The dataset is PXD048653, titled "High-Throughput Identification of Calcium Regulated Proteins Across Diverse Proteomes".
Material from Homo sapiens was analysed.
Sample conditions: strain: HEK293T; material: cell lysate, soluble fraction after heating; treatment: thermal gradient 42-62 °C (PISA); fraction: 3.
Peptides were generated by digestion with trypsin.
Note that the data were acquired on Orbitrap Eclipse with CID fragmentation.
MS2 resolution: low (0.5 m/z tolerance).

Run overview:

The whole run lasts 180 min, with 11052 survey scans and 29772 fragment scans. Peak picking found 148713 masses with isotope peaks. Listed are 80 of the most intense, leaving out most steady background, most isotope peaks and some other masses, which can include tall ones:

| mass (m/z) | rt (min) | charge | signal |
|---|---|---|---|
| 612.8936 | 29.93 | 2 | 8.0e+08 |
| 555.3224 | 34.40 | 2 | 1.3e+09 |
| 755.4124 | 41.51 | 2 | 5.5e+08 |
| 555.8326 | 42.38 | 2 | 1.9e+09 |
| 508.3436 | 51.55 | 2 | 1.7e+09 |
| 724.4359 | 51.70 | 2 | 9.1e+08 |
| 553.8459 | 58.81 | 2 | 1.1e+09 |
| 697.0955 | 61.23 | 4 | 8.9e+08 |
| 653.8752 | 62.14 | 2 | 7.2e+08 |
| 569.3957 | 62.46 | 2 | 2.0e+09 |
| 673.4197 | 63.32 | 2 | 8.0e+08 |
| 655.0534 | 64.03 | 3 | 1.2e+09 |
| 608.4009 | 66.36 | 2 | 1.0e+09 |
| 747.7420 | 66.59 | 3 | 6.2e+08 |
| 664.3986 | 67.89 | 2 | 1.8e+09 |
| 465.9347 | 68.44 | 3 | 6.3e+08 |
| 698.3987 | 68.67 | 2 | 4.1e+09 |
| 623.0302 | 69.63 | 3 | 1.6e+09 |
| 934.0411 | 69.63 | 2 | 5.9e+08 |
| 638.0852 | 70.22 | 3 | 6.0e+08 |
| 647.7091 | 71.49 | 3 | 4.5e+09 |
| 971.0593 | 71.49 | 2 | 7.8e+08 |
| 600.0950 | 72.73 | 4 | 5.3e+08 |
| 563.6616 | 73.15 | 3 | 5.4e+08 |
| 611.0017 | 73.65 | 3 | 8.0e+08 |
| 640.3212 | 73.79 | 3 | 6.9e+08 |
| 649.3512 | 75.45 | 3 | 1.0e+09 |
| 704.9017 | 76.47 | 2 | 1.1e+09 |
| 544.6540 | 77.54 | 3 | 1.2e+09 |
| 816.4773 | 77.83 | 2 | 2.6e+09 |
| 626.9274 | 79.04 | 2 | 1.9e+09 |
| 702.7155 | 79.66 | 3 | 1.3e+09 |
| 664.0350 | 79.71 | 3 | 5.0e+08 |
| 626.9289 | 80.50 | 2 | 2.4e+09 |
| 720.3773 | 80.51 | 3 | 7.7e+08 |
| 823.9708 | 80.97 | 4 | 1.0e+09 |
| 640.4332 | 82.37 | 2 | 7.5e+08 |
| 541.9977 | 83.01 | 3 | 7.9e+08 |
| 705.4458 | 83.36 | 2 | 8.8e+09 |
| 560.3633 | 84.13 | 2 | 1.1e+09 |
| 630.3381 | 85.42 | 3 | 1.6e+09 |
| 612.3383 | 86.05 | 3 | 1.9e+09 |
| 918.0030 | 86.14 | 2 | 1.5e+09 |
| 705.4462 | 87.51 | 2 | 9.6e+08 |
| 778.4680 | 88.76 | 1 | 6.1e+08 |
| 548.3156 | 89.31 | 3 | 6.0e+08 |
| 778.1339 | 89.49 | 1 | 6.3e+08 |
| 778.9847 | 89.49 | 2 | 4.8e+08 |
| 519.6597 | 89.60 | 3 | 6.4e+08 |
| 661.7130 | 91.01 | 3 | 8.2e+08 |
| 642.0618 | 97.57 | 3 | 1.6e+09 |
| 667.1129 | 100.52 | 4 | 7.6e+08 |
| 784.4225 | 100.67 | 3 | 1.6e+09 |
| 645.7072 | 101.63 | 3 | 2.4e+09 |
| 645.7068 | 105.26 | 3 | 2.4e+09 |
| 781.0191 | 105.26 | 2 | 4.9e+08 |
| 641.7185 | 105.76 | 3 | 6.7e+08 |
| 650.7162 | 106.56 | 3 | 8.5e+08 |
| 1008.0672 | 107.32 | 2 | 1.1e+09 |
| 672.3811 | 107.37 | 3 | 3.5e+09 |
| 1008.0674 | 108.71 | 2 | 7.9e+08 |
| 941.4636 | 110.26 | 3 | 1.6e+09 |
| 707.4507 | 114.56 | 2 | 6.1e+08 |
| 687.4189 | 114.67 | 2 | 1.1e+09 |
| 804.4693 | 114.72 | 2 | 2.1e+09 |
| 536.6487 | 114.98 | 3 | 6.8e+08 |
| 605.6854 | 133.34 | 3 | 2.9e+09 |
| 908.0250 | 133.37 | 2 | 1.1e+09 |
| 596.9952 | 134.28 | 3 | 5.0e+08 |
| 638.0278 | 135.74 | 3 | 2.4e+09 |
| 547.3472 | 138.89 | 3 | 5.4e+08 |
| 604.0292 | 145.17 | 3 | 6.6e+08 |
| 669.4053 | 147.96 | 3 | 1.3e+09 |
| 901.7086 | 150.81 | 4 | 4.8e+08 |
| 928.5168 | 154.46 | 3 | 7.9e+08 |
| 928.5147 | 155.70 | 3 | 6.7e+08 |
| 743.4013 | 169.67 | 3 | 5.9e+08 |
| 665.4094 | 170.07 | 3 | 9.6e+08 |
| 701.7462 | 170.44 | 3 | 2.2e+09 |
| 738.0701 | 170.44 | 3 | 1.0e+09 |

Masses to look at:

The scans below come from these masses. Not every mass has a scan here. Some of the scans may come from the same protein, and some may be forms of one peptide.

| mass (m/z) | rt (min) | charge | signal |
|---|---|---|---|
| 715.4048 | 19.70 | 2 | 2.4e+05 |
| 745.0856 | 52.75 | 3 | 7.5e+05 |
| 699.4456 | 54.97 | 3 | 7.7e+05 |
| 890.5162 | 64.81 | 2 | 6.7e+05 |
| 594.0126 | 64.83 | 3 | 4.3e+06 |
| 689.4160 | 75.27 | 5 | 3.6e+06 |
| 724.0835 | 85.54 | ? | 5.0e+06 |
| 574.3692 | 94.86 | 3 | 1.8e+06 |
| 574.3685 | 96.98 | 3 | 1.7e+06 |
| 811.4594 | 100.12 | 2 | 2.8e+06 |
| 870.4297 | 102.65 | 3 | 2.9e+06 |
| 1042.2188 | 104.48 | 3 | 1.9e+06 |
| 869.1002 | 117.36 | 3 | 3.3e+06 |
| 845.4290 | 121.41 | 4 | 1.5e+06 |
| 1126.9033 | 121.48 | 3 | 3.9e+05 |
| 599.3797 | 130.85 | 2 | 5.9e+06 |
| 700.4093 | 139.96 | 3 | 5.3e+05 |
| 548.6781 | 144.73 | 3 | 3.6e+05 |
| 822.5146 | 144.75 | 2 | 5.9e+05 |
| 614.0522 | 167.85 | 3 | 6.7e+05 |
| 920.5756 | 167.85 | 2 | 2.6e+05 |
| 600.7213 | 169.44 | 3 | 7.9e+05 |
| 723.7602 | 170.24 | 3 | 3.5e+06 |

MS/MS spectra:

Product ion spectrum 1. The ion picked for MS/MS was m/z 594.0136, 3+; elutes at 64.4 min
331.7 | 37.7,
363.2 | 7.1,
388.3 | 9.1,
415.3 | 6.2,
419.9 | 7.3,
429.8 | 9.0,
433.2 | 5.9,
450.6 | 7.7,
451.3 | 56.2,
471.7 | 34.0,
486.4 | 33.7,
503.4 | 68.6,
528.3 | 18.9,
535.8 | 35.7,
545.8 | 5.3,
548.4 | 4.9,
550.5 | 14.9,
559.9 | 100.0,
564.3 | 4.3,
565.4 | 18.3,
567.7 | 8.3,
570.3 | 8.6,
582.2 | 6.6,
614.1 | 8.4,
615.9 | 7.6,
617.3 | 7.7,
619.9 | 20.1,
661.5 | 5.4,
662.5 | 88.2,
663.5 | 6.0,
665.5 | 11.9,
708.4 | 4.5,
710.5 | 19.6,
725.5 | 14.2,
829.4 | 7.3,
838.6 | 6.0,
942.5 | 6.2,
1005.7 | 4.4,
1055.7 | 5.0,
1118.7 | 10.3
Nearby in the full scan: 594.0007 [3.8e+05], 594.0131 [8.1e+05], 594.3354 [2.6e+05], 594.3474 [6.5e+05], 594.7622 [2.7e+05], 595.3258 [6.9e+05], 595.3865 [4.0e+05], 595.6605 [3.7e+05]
Labelled peaks:
ion	m/z
y1 +K[+304.2071]	451.3
y2 +V	550.5
y3 +C[+57.0215]	710.5
b7^2	486.4
b8^2 +V	535.8
b9^2 +C[+57.0215]	615.9
b3-NH3	570.3
b10^2 or y10-H2O^2	665.5
What it could be:
#1 [+304.2071]-QPGLAEAVC[+57.0215]VK[+304.2071], probability 0.90
#2 [+304.2071]-APGEAQFIPNK[+304.2071], probability 0.05

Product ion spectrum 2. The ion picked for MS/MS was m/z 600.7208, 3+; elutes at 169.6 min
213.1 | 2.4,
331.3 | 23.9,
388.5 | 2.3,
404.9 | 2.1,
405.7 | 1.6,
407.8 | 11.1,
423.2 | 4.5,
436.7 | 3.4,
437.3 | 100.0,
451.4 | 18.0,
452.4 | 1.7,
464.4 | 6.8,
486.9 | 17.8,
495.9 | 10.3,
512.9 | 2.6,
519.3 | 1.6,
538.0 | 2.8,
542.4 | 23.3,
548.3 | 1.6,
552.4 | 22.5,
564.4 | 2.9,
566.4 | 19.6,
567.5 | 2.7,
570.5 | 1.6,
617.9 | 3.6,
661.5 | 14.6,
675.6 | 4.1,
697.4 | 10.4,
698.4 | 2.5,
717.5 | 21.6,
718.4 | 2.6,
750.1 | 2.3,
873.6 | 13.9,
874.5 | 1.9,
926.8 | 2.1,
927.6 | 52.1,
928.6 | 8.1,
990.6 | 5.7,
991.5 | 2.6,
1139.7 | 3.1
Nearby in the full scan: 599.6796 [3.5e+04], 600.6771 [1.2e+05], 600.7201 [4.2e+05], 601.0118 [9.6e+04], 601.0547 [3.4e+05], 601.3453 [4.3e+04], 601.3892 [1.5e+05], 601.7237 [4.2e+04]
Labelled peaks:
ion	m/z
y1 +K[+304.2071]	451.4
y2 +L	564.4
y3 +P	661.5
y3^2	331.3
y5 +PD	873.6
y5^2	437.3
y7^2 +PL	542.4
b4	717.5
b5^2 +P	407.8
b6 +L	927.6
b6^2	464.4
b7^2 +P	512.9
b8 +D	1139.7
b10^2 +PL	675.6
y1 M+1	452.4
b4 M+1	718.4
y5 M+1	874.5
b6 M+1	928.6
What it could be:
#1 [+304.2071]-VLSLPLPDPLK[+304.2071], probability 0.99

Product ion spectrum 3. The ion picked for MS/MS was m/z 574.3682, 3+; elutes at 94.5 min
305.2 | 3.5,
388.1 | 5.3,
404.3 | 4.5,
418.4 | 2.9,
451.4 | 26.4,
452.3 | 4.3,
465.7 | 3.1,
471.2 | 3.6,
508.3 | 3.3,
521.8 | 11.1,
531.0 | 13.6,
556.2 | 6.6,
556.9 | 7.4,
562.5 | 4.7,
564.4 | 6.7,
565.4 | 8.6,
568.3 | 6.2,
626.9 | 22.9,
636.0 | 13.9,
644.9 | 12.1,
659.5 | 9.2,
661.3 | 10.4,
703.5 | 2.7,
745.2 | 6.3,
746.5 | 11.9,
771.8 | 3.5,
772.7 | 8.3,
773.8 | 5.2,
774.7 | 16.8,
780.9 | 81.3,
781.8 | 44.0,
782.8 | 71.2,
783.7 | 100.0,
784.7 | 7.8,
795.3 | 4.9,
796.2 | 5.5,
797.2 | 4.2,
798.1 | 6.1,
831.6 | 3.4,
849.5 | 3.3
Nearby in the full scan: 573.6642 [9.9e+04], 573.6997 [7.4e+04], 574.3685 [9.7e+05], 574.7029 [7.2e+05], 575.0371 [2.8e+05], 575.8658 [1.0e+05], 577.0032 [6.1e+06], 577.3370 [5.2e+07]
Labelled peaks:
ion	m/z
y1 +K[+304.2071]	451.4
y7^2	531.0
y9^2 +QE	659.5
b1 +[+304.2071]-V	404.3
b3 +QE	661.3
b9^2	636.0
y3-NH3	703.5
b9-H2O^2	626.9
a4	746.5
b4 or y4-NH3	774.7
y1 M+1	452.3
What it could be:
#1 [+304.2071]-VQEIVGALRK[+304.2071], probability 0.90

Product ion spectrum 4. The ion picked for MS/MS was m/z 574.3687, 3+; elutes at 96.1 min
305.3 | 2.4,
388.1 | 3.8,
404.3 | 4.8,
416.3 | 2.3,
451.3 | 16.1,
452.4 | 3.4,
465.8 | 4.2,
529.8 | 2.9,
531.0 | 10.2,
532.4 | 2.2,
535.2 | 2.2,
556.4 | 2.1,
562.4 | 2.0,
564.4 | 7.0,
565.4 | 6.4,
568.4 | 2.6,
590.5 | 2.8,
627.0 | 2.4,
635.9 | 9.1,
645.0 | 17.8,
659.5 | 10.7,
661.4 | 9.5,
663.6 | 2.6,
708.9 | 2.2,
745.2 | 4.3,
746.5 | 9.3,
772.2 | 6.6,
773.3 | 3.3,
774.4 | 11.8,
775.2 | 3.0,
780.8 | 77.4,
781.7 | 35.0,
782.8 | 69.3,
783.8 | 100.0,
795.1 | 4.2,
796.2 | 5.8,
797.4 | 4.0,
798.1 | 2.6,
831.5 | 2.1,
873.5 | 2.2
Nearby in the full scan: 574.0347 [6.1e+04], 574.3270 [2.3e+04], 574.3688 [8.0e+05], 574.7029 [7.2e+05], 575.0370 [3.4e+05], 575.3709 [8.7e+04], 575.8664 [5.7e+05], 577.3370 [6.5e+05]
Same precursor as scan 3, but 2 min later. The peaks in common include that scan's b1, b3, b9^2, y1, y7^2 and y9^2.
Labelled peaks:
ion	m/z
y1 +K[+304.2071]	451.3
y7^2	531.0
y9^2 +QE	659.5
b1 +[+304.2071]-V	404.3
b2 +Q	532.4
b3 +E	661.4
b4 +I	774.4
b5 +V	873.5
b9^2	635.9
a4	746.5
y1 M+1	452.4
b4 M+1	775.2
What it could be:
#1 [+304.2071]-VQEIVGALRK[+304.2071], probability 0.98

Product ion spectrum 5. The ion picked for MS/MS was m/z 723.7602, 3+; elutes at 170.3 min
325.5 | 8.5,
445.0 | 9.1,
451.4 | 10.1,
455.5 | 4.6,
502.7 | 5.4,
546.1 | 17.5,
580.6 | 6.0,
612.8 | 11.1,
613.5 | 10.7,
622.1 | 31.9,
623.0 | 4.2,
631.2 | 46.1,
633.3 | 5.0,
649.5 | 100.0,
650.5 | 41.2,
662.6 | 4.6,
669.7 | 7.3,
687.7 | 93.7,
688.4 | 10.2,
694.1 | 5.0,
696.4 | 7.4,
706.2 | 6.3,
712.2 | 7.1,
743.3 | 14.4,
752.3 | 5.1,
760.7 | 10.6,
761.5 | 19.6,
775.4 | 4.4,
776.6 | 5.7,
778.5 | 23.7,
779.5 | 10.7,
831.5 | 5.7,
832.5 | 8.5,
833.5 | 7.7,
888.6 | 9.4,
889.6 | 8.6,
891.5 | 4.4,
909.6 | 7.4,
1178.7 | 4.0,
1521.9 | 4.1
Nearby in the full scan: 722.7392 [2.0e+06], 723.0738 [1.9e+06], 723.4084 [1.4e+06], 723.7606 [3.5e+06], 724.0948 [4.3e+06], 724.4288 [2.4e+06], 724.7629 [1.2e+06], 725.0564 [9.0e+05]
Labelled peaks:
ion	m/z
y1 +K[+304.2071]	451.4
y3 +PT	649.5
y3^2	325.5
y4 +E	778.5
y5 +L	891.5
b3 +[+304.2071]-LLM	662.6
b4 +L	775.4
b5 +I	888.6
b5^2	445.0
b7^2 +DS	546.1
b10^2 +STL	696.4
b8-H2O^2	580.6
b9-H2O^2	631.2
b10-H2O^2	687.7
b11^2 or y4-H2O	760.7
y3 M+1	650.5
y4 M+1	779.5
What it could be:
#1 [+304.2071]-LLMLIDSSTLEPTK[+304.2071], probability 0.99

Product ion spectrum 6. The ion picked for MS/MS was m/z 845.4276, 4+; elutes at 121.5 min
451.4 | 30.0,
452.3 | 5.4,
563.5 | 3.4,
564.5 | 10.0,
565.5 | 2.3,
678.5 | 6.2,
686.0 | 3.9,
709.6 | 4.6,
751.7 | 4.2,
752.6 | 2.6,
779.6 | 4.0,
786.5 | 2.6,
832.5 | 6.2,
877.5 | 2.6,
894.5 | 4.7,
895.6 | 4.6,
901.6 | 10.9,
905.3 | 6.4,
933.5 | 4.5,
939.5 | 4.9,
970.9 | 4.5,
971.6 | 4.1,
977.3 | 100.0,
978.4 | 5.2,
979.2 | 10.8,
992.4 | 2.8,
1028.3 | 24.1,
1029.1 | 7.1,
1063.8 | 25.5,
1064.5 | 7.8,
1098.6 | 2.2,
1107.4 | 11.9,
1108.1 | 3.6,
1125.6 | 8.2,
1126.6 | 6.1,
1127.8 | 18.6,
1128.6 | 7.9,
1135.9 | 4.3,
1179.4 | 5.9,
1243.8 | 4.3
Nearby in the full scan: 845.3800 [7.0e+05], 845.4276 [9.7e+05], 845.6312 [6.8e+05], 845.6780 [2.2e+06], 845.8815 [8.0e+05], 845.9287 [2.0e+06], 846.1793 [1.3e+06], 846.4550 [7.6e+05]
Labelled peaks:
ion	m/z
y1 +K[+304.2071]	451.4
y2 +I	564.5
y3 +N	678.5
y4 +T	779.6
y5 +D	894.5
b13^2	905.3
b15^2 +FV	1028.3
b16^2 +A	1063.8
b17^2 +S	1107.4
b18^2 +G	1135.9
b19^2 +S	1179.4
y5-NH3	877.5
b5-H2O	832.5
y1 M+1	452.3
y2 M+1	565.5
What it could be:
#1 [+304.2071]-ANIC[+57.0215]SLDFHPYGEFVASGSQDTNIK[+304.2071], probability 0.99

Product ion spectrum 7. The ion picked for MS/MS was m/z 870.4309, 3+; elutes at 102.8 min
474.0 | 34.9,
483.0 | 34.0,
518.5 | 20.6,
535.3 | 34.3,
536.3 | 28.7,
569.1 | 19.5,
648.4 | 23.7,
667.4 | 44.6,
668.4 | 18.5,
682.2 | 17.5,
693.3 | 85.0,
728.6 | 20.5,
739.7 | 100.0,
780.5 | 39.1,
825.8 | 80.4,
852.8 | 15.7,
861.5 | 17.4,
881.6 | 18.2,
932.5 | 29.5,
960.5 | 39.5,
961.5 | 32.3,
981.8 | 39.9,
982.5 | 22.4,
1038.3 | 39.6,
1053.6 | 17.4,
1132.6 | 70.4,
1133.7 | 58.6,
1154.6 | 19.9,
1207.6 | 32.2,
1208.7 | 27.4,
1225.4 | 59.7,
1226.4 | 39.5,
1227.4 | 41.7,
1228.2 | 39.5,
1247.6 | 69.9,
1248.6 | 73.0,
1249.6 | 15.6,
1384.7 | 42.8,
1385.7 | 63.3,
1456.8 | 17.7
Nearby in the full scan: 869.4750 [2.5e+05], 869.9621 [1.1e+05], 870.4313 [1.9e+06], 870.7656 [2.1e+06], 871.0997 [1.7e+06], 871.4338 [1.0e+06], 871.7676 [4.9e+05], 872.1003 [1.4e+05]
Labelled peaks:
ion	m/z
y4	535.3
y5 +I	648.4
y7 +NV	861.5
y8 +V	960.5
y10 +GD	1132.6
y11 +D	1247.6
y12 +H	1384.7
y12^2	693.3
y13^2 +A	728.6
b3 +[+304.2071]-AC[+57.0215]M	667.4
b4 +L	780.5
b5 +T	881.6
b6 +T	982.5
b7 +A	1053.6
b8 +T	1154.6
b10^2 +AH	682.2
b11^2 +D	739.7
b13^2 +GD	825.8
b16^2 +VNV	981.8
b17^2 +I	1038.3
b9-H2O	1207.6
b3 M+1	668.4
y10 M+1	1133.7
b9-H2O M+1	1208.7
What it could be:
#1 [+304.2071]-AC[+57.0215]MLTTATAHDGDVNVISWSR, probability 0.99

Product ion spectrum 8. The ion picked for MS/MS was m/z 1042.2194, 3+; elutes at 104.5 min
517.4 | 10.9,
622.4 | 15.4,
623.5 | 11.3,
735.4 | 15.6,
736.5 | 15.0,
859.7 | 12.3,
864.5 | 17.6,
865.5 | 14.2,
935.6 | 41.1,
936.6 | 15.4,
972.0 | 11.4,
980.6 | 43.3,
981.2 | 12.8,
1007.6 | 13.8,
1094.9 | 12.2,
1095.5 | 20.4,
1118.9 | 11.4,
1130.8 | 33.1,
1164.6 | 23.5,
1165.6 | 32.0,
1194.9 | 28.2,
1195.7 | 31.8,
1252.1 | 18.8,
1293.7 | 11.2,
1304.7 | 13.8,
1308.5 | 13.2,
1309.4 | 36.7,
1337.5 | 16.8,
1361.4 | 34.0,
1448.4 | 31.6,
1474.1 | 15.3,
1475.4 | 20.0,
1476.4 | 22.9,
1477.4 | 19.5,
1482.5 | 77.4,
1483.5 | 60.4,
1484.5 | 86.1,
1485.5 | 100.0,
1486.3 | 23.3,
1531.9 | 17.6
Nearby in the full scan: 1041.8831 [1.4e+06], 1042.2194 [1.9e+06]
Labelled peaks:
ion	m/z
y8	1531.9
y9^2 +W	859.7
y11^2 +QN	980.6
b2 +[+304.2071]-VL	517.4
b7	1164.6
b12^2	1094.9
b14^2 +AE	1194.9
b16^2 +LN[+0.9840]	1308.5
b17^2 +G	1337.5
What it could be:
#1 [+304.2071]-VLNEEC[+57.0215]DQNWYK[+304.2071]AELN[+0.9840]GK[+304.2071] isolated at M+1, probability 0.50
#2 [+304.2071]-VLNEEC[+57.0215]DQNWYK[+304.2071]AELNGK[+304.2071] isolated at M+2, probability 0.25
#3 [+304.2071]-VLNEEC[+57.0215]DQ[+0.9840]NWYK[+304.2071]AELNGK[+304.2071] isolated at M+1, probability 0.10

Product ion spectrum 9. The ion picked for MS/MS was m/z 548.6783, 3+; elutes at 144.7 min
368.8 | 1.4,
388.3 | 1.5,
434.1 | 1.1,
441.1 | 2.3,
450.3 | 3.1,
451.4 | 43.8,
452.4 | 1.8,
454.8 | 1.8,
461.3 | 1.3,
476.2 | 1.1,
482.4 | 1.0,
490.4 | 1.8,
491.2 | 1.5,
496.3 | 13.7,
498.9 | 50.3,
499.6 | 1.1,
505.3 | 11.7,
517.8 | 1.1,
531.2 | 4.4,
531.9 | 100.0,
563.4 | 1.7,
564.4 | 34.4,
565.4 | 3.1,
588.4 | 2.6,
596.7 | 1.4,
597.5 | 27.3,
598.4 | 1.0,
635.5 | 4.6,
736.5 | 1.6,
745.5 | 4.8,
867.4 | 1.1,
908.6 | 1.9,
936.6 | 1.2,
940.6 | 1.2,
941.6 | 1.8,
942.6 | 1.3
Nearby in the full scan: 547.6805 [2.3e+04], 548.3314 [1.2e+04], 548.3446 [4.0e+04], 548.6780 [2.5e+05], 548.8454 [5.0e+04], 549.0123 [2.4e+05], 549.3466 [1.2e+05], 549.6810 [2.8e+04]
Labelled peaks:
ion	m/z
y1 +K[+304.2071]	451.4
y2 +L	564.4
y3 +A	635.5
y5^2 +YT	450.3
b4	745.5
b8^2	597.5
b6-H2O^2	496.3
b7-H2O^2	531.9
b8-H2O^2	588.4
a2 or b6^2	505.3
y1 M+1	452.4
y2 M+1	565.4
What it could be:
#1 [+304.2071]-LDLVYTALK[+304.2071], probability 0.99

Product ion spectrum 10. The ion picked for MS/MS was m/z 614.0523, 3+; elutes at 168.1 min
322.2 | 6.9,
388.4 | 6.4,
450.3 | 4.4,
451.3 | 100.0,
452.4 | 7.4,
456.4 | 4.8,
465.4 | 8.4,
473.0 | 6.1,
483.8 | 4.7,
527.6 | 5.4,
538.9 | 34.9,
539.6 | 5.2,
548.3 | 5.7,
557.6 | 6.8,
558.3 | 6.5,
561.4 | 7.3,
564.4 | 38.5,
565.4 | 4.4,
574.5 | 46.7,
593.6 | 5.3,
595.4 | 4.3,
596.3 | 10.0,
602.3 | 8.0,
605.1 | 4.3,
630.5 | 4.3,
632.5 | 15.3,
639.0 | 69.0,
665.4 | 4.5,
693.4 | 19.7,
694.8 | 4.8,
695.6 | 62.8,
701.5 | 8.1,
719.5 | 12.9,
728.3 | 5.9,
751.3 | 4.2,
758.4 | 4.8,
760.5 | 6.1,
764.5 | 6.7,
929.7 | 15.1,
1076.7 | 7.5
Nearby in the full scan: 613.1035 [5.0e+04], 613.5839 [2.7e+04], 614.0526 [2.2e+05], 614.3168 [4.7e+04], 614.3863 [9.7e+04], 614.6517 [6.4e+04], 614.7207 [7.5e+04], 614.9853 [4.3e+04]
Labelled peaks:
ion	m/z
y1 +K[+304.2071]	451.3
y2 +L	564.4
y3 +E	693.4
y4 +A	764.5
y7^2 +PLF	561.4
y8^2 +S	605.1
b3 +[+304.2071]-TII	632.5
b4 +S	719.5
b6 +PL	929.7
b6^2	465.4
b7 +F	1076.7
b7^2	538.9
b8^2 +A	574.5
b9^2 +E	639.0
b10^2 +L	695.6
b4-H2O	701.5
y8-NH3^2 or y8-H2O^2	596.3
y1 M+1	452.4
What it could be:
#1 [+304.2071]-TIISPLFAELK[+304.2071], probability 0.99

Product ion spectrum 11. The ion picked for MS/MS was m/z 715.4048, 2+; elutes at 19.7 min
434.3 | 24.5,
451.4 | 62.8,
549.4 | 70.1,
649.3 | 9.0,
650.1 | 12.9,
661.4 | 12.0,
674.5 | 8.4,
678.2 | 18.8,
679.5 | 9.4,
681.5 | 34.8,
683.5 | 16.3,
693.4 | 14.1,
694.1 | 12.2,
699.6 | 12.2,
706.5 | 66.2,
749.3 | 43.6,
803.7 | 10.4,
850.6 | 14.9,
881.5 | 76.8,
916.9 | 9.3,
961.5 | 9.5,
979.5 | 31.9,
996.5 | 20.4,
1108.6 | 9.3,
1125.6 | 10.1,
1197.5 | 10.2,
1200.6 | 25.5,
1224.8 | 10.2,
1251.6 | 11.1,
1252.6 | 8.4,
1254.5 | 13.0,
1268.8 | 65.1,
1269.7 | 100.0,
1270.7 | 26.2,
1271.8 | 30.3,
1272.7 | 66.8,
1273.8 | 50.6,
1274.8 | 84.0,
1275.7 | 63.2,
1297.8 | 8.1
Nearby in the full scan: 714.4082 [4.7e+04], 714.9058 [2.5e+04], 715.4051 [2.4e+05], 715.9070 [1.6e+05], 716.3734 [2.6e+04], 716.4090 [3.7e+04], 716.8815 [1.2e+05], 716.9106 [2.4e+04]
Labelled peaks:
ion	m/z
y1 +K[+304.2071]	451.4
y3 +TE	681.5
y5 +TV	881.5
y6 +D	996.5
b2 +[+304.2071]-ED	549.4
b4 +TV	749.3
b5 +T	850.6
b6 +E	979.5
b6-H2O	961.5
b1 or y1-NH3	434.3
precursor-H2O^2	706.5
What it could be:
#1 [+304.2071]-EDTVTEK[+304.2071], probability 0.99

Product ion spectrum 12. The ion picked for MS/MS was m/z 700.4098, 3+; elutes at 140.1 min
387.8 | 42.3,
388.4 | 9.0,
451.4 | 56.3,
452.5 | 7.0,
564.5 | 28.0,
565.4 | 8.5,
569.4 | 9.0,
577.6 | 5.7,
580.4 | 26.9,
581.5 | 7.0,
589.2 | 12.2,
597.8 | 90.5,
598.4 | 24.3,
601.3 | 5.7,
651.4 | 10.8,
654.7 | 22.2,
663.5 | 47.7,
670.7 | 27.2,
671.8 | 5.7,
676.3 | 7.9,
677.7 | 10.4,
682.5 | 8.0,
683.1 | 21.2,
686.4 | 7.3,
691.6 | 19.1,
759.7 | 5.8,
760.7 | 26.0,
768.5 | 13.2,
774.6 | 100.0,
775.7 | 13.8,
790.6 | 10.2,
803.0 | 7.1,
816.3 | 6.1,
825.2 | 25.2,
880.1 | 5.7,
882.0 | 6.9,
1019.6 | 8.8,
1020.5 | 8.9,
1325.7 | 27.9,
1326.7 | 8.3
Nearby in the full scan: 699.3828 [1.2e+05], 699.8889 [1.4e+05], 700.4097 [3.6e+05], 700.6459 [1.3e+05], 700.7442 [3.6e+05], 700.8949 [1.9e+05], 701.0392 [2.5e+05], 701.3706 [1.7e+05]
Labelled peaks:
ion	m/z
y1 +K[+304.2071]	451.4
y2 +L	564.5
y3 +L	677.7
y4 +P	774.6
y4^2	387.8
b2 +[+304.2071]-YL	581.5
b7^2	569.4
b8^2 +G	597.8
b9 +M	1325.7
b9^2	663.5
b11^2 +PL	768.5
b12^2 +L	825.2
y1 M+1	452.5
y2 M+1	565.4
y4 M+1	775.7
b9 M+1	1326.7
What it could be:
#1 [+304.2071]-YLSNLQNGMPLLK[+304.2071], probability 0.99

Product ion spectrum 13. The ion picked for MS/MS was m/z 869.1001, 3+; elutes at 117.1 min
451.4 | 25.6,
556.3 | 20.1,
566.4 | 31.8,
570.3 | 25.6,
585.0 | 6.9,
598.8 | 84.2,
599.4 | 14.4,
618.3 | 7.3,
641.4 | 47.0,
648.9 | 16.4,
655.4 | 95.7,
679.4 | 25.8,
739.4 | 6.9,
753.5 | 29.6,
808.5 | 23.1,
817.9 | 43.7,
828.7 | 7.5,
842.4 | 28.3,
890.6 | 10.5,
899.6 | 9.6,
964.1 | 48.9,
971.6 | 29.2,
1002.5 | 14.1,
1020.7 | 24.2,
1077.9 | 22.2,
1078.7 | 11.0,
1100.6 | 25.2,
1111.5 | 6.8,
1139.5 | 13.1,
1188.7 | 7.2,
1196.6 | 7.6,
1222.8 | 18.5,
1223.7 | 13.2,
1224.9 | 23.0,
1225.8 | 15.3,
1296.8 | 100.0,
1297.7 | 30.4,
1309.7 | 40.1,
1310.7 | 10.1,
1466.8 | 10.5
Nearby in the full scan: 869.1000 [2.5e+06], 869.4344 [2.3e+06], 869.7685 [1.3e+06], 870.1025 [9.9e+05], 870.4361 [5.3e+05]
Labelled peaks: -
What it could be: no confident match

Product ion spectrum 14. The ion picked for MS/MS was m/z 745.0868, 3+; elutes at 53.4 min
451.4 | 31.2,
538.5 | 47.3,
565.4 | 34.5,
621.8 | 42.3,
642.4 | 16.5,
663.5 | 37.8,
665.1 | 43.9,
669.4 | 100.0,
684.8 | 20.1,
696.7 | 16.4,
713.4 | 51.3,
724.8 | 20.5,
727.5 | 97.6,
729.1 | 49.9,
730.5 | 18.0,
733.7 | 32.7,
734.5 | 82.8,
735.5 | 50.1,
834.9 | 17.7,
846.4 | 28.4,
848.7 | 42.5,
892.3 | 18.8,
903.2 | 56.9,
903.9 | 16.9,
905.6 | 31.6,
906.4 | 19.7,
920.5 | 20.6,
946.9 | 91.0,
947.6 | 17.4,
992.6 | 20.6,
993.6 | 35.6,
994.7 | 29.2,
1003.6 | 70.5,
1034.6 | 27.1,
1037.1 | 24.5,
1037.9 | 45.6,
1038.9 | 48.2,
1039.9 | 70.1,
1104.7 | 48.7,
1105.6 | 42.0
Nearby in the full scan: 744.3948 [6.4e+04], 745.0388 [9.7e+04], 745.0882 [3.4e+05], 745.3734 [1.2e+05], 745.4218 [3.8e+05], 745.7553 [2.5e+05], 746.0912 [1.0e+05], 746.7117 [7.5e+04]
Labelled peaks:
ion	m/z
y1 +K[+304.2071]	451.4
y2 +S	538.5
y4 +PV	734.5
y6 +GN	905.6
y7 +S	992.6
y8^2 +H	565.4
b4	663.5
b7 +EGA	920.5
b9 +LA	1104.7
b10^2 +H	621.8
b11^2 +S	665.1
b16^2	892.3
b15^2 or y5	848.7
y4 M+1	735.5
y6 M+1	906.4
b9 M+1	1105.6
What it could be:
#1 [+304.2071]-GSLTEGALAHSGNPVSK[+304.2071], probability 0.99

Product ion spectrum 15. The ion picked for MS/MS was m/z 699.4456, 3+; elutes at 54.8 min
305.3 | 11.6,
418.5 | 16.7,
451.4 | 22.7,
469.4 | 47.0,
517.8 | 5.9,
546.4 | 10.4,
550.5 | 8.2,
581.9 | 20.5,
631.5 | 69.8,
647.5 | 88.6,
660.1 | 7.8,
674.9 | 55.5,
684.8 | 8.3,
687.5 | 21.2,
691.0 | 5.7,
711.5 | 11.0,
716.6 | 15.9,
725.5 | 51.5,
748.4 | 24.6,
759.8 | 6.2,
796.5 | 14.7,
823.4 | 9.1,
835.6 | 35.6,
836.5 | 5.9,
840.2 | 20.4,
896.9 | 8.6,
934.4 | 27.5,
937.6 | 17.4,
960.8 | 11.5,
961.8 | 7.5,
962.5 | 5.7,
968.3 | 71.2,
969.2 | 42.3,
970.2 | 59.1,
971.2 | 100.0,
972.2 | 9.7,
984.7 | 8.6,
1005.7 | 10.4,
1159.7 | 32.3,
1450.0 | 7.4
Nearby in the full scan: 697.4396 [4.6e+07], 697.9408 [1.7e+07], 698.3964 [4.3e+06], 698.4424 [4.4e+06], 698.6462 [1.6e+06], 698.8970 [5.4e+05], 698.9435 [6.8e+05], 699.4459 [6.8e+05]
Labelled peaks:
ion	m/z
y1 +K[+304.2071]	451.4
y2 +V	550.5
y3 +P	647.5
y4 +T	748.4
y5 +S	835.6
y7 +AV	1005.7
y9 +PG	1159.7
y10^2 +K[+304.2071]	796.5
y11^2 +S	840.2
b3 +[+304.2071]-ISK[+304.2071]	937.6
b3^2	469.4
b4^2 +P	517.8
b5^2 +G	546.4
b6^2 +A	581.9
b7^2 +V	631.5
b8^2 +S	674.9
b9 +T	1450.0
b9^2	725.5
b11^2 +PV	823.4
b9-H2O^2	716.6
y5^2 or b1	418.5
y5 M+1	836.5
What it could be:
#1 [+304.2071]-ISK[+304.2071]PGAVSTPVK[+304.2071], probability 0.99

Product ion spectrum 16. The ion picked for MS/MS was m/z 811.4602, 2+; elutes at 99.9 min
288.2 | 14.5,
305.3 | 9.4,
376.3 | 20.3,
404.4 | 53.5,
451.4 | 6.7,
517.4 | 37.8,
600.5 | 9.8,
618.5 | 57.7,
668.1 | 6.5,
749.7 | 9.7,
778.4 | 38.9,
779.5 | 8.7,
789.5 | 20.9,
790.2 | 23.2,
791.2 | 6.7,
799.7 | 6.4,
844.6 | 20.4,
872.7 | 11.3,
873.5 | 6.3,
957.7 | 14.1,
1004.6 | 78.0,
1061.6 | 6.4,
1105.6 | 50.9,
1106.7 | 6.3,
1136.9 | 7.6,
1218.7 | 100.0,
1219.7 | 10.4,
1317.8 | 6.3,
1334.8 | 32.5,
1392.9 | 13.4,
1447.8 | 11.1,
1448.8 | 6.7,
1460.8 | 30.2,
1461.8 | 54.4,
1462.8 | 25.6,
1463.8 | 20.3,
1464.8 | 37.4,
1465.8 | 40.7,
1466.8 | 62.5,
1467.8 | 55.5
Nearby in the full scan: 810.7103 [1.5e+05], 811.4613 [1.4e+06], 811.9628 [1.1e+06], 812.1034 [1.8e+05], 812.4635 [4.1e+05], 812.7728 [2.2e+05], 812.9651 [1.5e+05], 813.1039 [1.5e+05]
Labelled peaks: -
What it could be: unknown

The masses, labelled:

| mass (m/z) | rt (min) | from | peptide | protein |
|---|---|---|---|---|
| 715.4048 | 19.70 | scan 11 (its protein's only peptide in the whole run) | [+304.2071]-EDTVTEK[+304.2071] | UEVLD (rests on one peptide) |
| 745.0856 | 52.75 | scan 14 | [+304.2071]-GSLTEGALAHSGNPVSK[+304.2071] | LIMCH1 |
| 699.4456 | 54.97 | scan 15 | [+304.2071]-ISK[+304.2071]PGAVSTPVK[+304.2071] | TJP1 |
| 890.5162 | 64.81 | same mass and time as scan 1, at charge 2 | [+304.2071]-QPGLAEAVC[+57.0215]VK[+304.2071] | RIPOR1 |
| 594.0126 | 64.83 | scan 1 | [+304.2071]-QPGLAEAVC[+57.0215]VK[+304.2071] | RIPOR1 |
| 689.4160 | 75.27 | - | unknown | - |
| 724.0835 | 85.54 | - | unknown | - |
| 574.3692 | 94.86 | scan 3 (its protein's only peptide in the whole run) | [+304.2071]-VQEIVGALRK[+304.2071] | NT5C3B (rests on one peptide) |
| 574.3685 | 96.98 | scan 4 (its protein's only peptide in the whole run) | [+304.2071]-VQEIVGALRK[+304.2071] | NT5C3B (rests on one peptide) |
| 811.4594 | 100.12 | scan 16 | unknown | - |
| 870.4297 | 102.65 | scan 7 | [+304.2071]-AC[+57.0215]MLTTATAHDGDVNVISWSR | GRWD1 |
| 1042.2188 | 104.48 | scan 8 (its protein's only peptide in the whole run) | [+304.2071]-VLNEEC[+57.0215]DQNWYK[+304.2071]AELN[+0.9840]GK[+304.2071] isolated at M+1 (uncertain) | GRB2 (rests on one peptide) |
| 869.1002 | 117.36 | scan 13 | unknown | - |
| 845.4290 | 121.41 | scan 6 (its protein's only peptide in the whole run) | [+304.2071]-ANIC[+57.0215]SLDFHPYGEFVASGSQDTNIK[+304.2071] | KATNB1 (rests on one peptide) |
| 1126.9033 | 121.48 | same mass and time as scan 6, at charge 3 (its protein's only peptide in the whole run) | [+304.2071]-ANIC[+57.0215]SLDFHPYGEFVASGSQDTNIK[+304.2071] | KATNB1 (rests on one peptide) |
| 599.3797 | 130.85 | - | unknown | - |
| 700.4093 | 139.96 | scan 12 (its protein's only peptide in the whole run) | [+304.2071]-YLSNLQNGMPLLK[+304.2071] | LRBA (rests on one peptide) |
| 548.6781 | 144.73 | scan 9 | [+304.2071]-LDLVYTALK[+304.2071] | RIPOR1 |
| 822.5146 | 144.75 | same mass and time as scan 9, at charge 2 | [+304.2071]-LDLVYTALK[+304.2071] | RIPOR1 |
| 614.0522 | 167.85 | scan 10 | [+304.2071]-TIISPLFAELK[+304.2071] | STK24 |
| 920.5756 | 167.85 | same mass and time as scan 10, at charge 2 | [+304.2071]-TIISPLFAELK[+304.2071] | STK24 |
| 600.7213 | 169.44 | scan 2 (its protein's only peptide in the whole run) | [+304.2071]-VLSLPLPDPLK[+304.2071] | PCMTD2 (rests on one peptide) |
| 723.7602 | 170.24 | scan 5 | [+304.2071]-LLMLIDSSTLEPTK[+304.2071] | ATM |

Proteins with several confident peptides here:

- Scans 1 and 9: 2 peptides of Rho family-interacting cell polarization regulator 1 (RIPOR1, Q6ZS17). These scans cover residues 78-86 and 1008-1018 of its 1223 residues.